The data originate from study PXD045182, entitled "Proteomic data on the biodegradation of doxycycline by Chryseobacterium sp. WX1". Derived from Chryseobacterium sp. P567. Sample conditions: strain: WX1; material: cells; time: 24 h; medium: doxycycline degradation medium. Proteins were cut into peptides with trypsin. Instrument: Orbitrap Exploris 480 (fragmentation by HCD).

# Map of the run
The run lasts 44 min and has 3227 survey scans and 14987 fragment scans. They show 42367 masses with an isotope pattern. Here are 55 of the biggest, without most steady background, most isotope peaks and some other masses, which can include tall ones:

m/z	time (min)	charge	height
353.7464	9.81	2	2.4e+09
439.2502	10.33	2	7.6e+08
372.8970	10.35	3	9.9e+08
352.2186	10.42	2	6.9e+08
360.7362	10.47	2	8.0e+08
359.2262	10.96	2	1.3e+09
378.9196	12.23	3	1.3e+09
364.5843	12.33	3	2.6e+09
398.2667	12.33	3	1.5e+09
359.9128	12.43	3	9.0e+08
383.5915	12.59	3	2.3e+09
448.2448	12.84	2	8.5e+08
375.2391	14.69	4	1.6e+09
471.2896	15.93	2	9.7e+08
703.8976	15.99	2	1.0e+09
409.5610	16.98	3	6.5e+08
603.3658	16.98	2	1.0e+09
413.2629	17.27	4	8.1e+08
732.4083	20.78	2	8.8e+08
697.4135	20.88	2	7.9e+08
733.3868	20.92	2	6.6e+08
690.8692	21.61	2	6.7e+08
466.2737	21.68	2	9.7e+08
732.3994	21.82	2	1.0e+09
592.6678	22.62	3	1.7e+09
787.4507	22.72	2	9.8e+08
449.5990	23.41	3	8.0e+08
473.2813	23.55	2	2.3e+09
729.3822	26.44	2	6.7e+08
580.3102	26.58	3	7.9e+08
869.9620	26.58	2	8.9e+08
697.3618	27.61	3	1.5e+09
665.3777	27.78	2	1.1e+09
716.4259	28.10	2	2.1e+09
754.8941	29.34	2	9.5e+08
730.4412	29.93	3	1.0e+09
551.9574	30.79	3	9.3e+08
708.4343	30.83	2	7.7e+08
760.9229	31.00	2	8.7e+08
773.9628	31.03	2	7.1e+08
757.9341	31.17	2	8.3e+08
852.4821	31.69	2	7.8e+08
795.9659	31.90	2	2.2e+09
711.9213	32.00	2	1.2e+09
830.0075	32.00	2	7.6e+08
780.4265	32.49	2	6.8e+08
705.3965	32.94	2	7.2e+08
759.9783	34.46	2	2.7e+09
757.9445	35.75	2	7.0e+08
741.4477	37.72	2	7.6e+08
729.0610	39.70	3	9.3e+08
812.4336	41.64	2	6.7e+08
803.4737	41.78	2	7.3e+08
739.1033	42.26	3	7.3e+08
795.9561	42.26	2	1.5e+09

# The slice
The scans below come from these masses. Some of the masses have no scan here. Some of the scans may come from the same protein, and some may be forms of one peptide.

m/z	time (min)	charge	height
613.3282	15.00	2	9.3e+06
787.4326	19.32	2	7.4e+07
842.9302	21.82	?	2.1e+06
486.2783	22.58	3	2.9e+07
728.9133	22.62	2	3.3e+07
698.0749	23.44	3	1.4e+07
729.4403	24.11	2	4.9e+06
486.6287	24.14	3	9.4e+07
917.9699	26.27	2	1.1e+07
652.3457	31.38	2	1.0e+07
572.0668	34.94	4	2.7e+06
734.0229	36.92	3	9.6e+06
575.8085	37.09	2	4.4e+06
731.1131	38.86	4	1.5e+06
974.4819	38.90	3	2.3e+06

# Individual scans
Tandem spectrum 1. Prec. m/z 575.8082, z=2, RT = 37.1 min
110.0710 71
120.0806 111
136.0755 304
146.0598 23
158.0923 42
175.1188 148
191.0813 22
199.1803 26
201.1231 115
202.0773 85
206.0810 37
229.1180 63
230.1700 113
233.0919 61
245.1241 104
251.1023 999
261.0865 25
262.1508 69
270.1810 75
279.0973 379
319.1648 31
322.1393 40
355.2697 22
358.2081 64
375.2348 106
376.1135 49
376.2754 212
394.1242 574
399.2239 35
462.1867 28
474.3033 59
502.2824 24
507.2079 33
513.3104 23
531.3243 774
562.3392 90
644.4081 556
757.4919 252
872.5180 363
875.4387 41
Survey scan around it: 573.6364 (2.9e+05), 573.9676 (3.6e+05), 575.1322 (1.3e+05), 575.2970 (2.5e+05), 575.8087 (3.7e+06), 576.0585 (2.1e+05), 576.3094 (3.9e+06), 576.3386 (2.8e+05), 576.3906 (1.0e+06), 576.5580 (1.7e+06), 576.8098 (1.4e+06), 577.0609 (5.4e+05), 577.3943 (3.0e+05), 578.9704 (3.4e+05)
Top hit: DYDLLGVISR
Confidence: almost certain
Protein: Polyprenyl synthetase family protein (EG352_08420, A0AAD0YVN1, Chryseobacterium indologenes)
Annotation:
y1	175.1188
y2	262.1508
y3	375.2348
y4	474.3033
y5	531.3243
y6	644.4081
y7	757.4919
y8	872.5180
b2	279.0973
b3	394.1242
b4	507.2079
y1-NH3	158.0923
y2-NH3	245.1241
y3-NH3	358.2081
y5-H2O	513.3104
b2-H2O	261.0865
b3-H2O	376.1135
a2	251.1023
int(IS)	201.1231
int(DL)	229.1180
int(LGV)	270.1810
int(DLLG)	399.2239
imm. Y	136.0755

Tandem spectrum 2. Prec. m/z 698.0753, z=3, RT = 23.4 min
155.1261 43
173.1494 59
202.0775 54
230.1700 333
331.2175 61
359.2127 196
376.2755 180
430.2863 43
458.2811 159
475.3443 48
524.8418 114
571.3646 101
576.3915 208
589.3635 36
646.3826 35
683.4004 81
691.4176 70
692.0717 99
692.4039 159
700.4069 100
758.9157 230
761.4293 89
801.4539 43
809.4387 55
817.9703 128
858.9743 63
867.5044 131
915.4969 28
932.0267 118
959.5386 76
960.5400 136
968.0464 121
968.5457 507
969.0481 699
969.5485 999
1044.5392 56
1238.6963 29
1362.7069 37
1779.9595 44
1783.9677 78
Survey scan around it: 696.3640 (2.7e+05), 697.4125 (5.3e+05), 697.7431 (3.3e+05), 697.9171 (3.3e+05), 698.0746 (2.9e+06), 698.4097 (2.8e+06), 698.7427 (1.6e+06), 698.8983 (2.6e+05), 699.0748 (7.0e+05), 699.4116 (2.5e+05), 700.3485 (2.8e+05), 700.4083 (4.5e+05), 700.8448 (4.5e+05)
Top hit: [TMT6plex]-EVIETNEK[TMT6plex]DTVK[TMT6plex]
Confidence: almost certain
Protein: Pyruvate kinase (pyk, A0A411DI40, Chryseobacterium indologenes)
Annotation:
y1	376.2755
y2	475.3443
y3	576.3915
y4	691.4176
y5(2+)	524.8418
y6(2+)	589.3635
y7(2+)	646.3826
y9(2+)	761.4293
y10(2+)	817.9703
y11(2+)	867.5044
b1	359.2127
b2	458.2811
b3	571.3646
b4	700.4069
b5	801.4539
b6	915.4969
b7	1044.5392
b9(2+)	758.9157
b10(2+)	809.4387
b11(2+)	858.9743
a1	331.2175
a2	430.2863
precursor-H2O(3+)	692.0717
precursor-NH3(3+)	692.4039
cleaved tag	230.1700

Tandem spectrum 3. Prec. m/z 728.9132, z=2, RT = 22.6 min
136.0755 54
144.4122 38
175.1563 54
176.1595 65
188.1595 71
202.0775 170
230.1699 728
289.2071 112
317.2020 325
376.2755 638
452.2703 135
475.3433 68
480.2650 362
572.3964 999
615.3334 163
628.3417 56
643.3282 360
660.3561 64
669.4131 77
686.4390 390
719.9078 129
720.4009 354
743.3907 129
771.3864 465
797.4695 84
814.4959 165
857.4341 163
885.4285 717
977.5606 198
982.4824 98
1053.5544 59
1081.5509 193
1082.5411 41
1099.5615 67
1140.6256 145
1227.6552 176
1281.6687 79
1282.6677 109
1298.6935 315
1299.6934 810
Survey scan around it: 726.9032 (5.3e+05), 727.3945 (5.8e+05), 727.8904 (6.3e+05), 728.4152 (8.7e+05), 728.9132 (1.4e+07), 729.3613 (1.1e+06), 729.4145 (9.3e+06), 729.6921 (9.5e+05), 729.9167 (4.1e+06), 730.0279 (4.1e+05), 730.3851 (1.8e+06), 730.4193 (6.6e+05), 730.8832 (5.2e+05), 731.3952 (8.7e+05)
Top hit: [TMT6plex]-SYYQNPVK[TMT6plex]
Confidence: almost certain
Protein: Transcription antitermination protein NusB (EU348_01975, A0A411DHY2, Chryseobacterium indologenes)
Annotation:
y1	376.2755
y2	475.3433
y3	572.3964
y4	686.4390
y5	814.4959
y6	977.5606
y7	1140.6256
b1	317.2020
b2	480.2650
b3	643.3282
b4	771.3864
b5	885.4285
b6	982.4824
b7	1081.5509
y4-NH3	669.4131
y5-NH3	797.4695
a1	289.2071
a2	452.2703
a3	615.3334
a4	743.3907
a5	857.4341
a7	1053.5544
precursor-H2O(2+)	719.9078
precursor-NH3(2+)	720.4009
imm. Y	136.0755
cleaved tag	230.1699

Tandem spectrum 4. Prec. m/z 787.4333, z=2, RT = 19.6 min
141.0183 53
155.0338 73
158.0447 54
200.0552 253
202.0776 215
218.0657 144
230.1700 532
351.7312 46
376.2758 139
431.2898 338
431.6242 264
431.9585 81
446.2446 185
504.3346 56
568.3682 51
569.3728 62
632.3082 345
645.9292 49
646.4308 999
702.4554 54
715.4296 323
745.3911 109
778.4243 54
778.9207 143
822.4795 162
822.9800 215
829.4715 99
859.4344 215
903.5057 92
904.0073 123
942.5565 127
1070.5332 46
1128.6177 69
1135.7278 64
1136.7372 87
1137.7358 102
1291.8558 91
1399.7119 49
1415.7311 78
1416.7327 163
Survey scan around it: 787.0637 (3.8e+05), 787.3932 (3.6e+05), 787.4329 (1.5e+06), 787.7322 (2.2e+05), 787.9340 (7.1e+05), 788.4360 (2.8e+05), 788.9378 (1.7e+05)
Top hit: [TMT6plex]-TDADINPNQK[TMT6plex]
Confidence: almost certain
Protein: Transcription antitermination protein NusB (EU348_01975, A0A411DHY2, Chryseobacterium indologenes)
Annotation:
y1	376.2758
y2	504.3346
y4	715.4296
y5	829.4715
y6	942.5565
y8	1128.6177
b2	446.2446
b4	632.3082
b5	745.3911
b6	859.4344
b8	1070.5332
precursor-H2O(2+)	778.4243
precursor-NH3(2+)	778.9207
cleaved tag	230.1700

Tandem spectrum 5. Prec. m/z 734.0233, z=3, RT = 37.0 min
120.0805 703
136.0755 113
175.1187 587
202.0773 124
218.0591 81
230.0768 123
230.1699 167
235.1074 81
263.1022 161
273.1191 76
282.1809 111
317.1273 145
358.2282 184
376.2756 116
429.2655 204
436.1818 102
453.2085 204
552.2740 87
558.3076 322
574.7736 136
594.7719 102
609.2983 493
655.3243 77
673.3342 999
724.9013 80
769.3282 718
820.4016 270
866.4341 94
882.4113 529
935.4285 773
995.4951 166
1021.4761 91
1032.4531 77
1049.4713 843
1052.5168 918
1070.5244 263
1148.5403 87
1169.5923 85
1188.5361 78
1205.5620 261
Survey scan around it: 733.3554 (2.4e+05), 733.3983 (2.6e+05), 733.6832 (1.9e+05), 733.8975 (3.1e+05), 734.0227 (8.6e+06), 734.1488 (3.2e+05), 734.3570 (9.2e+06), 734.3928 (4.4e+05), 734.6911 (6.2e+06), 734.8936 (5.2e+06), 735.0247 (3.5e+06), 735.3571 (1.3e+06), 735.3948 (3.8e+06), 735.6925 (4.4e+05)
Top hit: [TMT6plex]-QAEDFDNVGLLC[Carbamidomethyl]GVYDR
Confidence: almost certain
Protein: GTP cyclohydrolase 1 type 2 homolog (EU348_08435, A0A411DLH3, Chryseobacterium indologenes)
Annotation:
y1	175.1187
y3	453.2085
y4	552.2740
y5	609.2983
y6	769.3282
y7	882.4113
y8	995.4951
y9	1052.5168
b1	358.2282
b2	429.2655
b3	558.3076
b4	673.3342
b5	820.4016
b6	935.4285
b7	1049.4713
b8	1148.5403
b9	1205.5620
y2-NH3	273.1191
y3-NH3	436.1818
b4-H2O	655.3243
b7-NH3	1032.4531
b9-NH3	1188.5361
a7	1021.4761
int(C[Carbamidomethyl]G)	218.0591
int(DN)	230.0768
int(DF-CO)	235.1074
int(DF)	263.1022
int(C[Carbamidomethyl]GV)	317.1273
imm. F	120.0805
imm. Y	136.0755
cleaved tag	230.1699

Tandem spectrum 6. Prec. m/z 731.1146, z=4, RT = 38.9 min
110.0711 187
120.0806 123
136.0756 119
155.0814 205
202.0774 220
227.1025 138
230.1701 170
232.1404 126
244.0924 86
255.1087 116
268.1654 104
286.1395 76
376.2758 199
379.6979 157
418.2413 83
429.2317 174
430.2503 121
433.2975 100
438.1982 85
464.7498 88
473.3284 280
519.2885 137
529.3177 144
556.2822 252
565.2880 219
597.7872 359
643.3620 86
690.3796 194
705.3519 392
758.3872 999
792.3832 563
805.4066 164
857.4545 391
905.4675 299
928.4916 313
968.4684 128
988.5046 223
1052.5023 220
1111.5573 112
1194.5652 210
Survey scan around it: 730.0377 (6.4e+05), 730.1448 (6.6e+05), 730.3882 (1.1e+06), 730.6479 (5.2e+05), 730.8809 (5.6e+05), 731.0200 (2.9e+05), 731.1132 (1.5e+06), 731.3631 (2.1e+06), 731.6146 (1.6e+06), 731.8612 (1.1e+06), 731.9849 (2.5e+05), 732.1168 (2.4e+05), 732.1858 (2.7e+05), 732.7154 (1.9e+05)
Top hit: [TMT6plex]-AEVNDVANSVLDGADAVM[Oxidation]LSGETSVGR
Confidence: almost certain
Protein: Pyruvate kinase (pyk, A0A411DI40, Chryseobacterium indologenes)
Annotation:
y2	232.1404
y4	418.2413
y5	519.2885
y7	705.3519
y8	792.3832
y9	905.4675
y10	1052.5023
b2	430.2503
b3	529.3177
b4	643.3620
b5	758.3872
b6	857.4545
b7	928.4916
y10-CH4SO	988.5046
b9-H2O	1111.5573
int(DGA)	244.0924
int(DVA)	286.1395
cleaved tag	230.1701

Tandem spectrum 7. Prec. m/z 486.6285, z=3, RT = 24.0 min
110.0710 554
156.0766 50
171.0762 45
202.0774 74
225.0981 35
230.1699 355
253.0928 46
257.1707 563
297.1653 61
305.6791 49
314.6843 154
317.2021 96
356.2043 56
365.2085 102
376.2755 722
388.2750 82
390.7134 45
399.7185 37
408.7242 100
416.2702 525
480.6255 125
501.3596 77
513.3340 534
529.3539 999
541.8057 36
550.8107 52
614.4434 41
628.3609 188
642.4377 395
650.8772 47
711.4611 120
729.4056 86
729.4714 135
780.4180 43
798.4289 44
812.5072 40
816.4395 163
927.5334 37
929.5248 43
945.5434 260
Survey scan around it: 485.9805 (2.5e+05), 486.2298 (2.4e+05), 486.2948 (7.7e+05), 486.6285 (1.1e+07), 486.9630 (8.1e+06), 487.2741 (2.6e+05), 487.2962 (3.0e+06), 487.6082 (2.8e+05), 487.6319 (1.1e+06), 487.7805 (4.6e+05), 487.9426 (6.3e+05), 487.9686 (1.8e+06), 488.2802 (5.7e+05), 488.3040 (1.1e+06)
Top hit: [TMT6plex]-SVLLSTDHK[TMT6plex]
Confidence: almost certain
Protein: Polyprenyl synthetase family protein (EG352_08420, A0AAD0YVN1, Chryseobacterium indologenes)
Annotation:
y1	376.2755
y2	513.3340
y2(2+)	257.1707
y3	628.3609
y3(2+)	314.6843
y4	729.4056
y4(2+)	365.2085
y5	816.4395
y5(2+)	408.7242
y6	929.5248
b1	317.2021
b2	416.2702
b3	529.3539
b4	642.4377
b5	729.4714
b7	945.5434
b8(2+)	541.8057
y3-H2O(2+)	305.6791
y4-H2O(2+)	356.2043
y5-H2O	798.4289
y5-H2O(2+)	399.7185
b5-H2O	711.4611
b6-H2O	812.5072
b7-H2O	927.5334
a2	388.2750
a3	501.3596
a4	614.4434
precursor-H2O(3+)	480.6255
int(DH-CO)	225.0981
int(DH)	253.0928
imm. H	110.0710
cleaved tag	230.1699

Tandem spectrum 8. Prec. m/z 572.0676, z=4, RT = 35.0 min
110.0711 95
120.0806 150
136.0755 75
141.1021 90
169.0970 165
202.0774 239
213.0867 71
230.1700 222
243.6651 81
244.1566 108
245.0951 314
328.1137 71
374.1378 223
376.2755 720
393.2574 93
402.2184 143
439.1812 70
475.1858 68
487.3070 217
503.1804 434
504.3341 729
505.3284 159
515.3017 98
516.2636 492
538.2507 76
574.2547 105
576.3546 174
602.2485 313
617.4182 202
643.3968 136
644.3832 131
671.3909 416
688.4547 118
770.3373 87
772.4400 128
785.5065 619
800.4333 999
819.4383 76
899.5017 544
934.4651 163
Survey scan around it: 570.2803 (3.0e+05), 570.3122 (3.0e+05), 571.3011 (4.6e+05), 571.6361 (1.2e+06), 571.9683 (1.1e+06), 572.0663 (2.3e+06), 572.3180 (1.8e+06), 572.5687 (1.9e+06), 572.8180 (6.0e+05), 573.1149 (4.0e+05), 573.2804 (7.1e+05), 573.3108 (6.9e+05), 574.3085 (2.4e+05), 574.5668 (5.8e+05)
Top hit: [TMT6plex]-GDLGVEVPM[Oxidation]EEVPAIQK[TMT6plex]
Confidence: almost certain
Protein: Pyruvate kinase (pyk, A0A411DI40, Chryseobacterium indologenes)
Annotation:
y1	376.2755
y2	504.3341
y3	617.4182
y4	688.4547
y5	785.5065
y5(2+)	393.2574
b2	402.2184
b3	515.3017
b5	671.3909
b6	800.4333
b7	899.5017
y2-NH3(2+)	244.1566
a3	487.3070
a5	643.3968
a6	772.4400
int(PA-CO)	141.1021
int(PA)	169.0970
int(PM[Oxidation])	245.0951
int(PM[Oxidation]E)	374.1378
int(PM[Oxidation]EE)	503.1804
int(PM[Oxidation]EEV)	602.2485
cleaved tag	230.1700

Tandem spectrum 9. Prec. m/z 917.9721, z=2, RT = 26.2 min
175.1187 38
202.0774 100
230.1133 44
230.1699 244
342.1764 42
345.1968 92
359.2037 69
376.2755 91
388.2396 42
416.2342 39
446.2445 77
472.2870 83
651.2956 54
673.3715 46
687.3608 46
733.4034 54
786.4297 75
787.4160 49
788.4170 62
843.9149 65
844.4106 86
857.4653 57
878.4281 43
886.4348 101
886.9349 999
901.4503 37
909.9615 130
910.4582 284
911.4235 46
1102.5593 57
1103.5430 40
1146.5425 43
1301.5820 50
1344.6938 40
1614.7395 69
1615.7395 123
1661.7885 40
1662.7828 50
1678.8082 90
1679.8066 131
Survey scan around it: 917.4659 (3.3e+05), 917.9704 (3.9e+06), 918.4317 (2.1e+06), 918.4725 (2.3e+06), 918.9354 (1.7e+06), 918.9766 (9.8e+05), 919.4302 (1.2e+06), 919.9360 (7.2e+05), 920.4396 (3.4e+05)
Top hit: [TMT6plex]-DTLNNWENNEK[TMT6plex]
Confidence: highly likely
Protein: Transcription antitermination protein NusB (EU348_01975, A0A411DHY2, Chryseobacterium indologenes)
Annotation:
y1	376.2755
y4	733.4034
b1	345.1968
b2	446.2445
b4	673.3715
b5	787.4160
cleaved tag	230.1699

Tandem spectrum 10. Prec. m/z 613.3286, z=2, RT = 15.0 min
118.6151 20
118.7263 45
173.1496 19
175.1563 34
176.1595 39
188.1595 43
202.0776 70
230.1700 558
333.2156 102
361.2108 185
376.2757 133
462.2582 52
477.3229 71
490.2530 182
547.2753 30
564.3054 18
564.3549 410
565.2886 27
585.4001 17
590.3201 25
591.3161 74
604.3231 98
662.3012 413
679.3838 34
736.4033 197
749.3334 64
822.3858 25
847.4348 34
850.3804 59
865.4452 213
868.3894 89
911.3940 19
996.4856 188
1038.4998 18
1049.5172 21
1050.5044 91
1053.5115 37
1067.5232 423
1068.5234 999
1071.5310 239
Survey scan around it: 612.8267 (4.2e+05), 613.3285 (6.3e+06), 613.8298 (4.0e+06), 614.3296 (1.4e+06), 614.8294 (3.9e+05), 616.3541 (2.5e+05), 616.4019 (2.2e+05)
Top hit: [TMT6plex]-MEGDSTK[TMT6plex]
Confidence: almost certain
Protein: Pyruvate kinase (pyk, A0A411DI40, Chryseobacterium indologenes)
Annotation:
y1	376.2757
y2	477.3229
y3	564.3549
y4	679.3838
y5	736.4033
y6	865.4452
b1	361.2108
b2	490.2530
b3	547.2753
b4	662.3012
b5	749.3334
b6	850.3804
y6-H2O	847.4348
a1	333.2156
a2	462.2582
a6	822.3858
precursor-H2O(2+)	604.3231
cleaved tag	230.1700

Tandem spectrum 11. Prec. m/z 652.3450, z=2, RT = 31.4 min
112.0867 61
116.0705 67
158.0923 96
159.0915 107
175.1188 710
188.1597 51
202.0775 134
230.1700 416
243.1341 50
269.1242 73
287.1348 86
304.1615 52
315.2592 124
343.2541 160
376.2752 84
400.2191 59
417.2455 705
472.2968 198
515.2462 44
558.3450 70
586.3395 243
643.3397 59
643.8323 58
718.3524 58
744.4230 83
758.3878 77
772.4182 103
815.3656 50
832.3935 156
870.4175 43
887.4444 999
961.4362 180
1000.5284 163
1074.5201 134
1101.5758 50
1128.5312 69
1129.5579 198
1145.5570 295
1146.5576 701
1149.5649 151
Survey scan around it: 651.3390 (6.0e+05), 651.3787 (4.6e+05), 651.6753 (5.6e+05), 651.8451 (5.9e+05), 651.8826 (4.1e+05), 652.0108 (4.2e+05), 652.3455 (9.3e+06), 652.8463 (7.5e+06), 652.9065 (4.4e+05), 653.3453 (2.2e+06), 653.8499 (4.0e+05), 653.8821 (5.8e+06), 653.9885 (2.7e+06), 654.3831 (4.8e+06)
Top hit: [TMT6plex]-LENWDLER
Confidence: almost certain
Protein: Transcription antitermination protein NusB (EU348_01975, A0A411DHY2, Chryseobacterium indologenes)
Annotation:
y1	175.1188
y2	304.1615
y3	417.2455
y5	718.3524
y6	832.3935
y7	961.4362
b1	343.2541
b2	472.2968
b3	586.3395
b4	772.4182
b5	887.4444
b6	1000.5284
y1-NH3	158.0923
y2-NH3	287.1348
y3-NH3	400.2191
y4-NH3	515.2462
y6-NH3	815.3656
b5-NH3	870.4175
a1	315.2592
a3	558.3450
a4	744.4230
precursor-H2O(2+)	643.3397
precursor-NH3(2+)	643.8323
int(LE)	243.1341
imm. R-NH3	112.0867
imm. W	159.0915
cleaved tag	230.1700

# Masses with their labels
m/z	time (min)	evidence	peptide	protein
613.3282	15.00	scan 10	[TMT6plex]-MEGDSTK[TMT6plex]	pyk
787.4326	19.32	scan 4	[TMT6plex]-TDADINPNQK[TMT6plex]	Transcription antitermination protein NusB (A0A411DHY2)
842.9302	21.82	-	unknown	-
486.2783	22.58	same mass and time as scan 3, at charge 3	[TMT6plex]-SYYQNPVK[TMT6plex]	Transcription antitermination protein NusB (A0A411DHY2)
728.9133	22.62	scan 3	[TMT6plex]-SYYQNPVK[TMT6plex]	Transcription antitermination protein NusB (A0A411DHY2)
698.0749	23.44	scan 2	[TMT6plex]-EVIETNEK[TMT6plex]DTVK[TMT6plex]	pyk
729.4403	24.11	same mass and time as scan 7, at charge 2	[TMT6plex]-SVLLSTDHK[TMT6plex]	Polyprenyl synthetase family protein (A0AAD0YVN1)
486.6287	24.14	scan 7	[TMT6plex]-SVLLSTDHK[TMT6plex]	Polyprenyl synthetase family protein (A0AAD0YVN1)
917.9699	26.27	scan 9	[TMT6plex]-DTLNNWENNEK[TMT6plex]	Transcription antitermination protein NusB (A0A411DHY2)
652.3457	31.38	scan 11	[TMT6plex]-LENWDLER	Transcription antitermination protein NusB (A0A411DHY2)
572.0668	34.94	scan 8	[TMT6plex]-GDLGVEVPM[Oxidation]EEVPAIQK[TMT6plex]	pyk
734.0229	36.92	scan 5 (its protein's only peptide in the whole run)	[TMT6plex]-QAEDFDNVGLLC[Carbamidomethyl]GVYDR	GTP cyclohydrolase 1 type 2 homolog (A0A411DLH3) (rests on one peptide)
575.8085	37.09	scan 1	DYDLLGVISR	Polyprenyl synthetase family protein (A0AAD0YVN1)
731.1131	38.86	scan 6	[TMT6plex]-AEVNDVANSVLDGADAVM[Oxidation]LSGETSVGR	pyk
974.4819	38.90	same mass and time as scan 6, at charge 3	[TMT6plex]-AEVNDVANSVLDGADAVM[Oxidation]LSGETSVGR	pyk

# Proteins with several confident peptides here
- Scans 1 and 7: 2 peptides of Polyprenyl synthetase family protein (EG352_08420, A0AAD0YVN1, Chryseobacterium indologenes). These scans cover residues 121-139 of its 325 residues.
- Scans 2, 6, 8 and 10: 4 peptides of Pyruvate kinase (pyk, A0A411DI40, Chryseobacterium indologenes). These scans cover residues 100-106, 134-145, 249-265 and 297-323 of its 481 residues.
- Scans 3, 4, 9 and 11: 4 peptides of Transcription antitermination protein NusB (EU348_01975, A0A411DHY2, Chryseobacterium indologenes). These scans cover residues 17-24, 71-80, 217-227 and 233-240 of its 301 residues.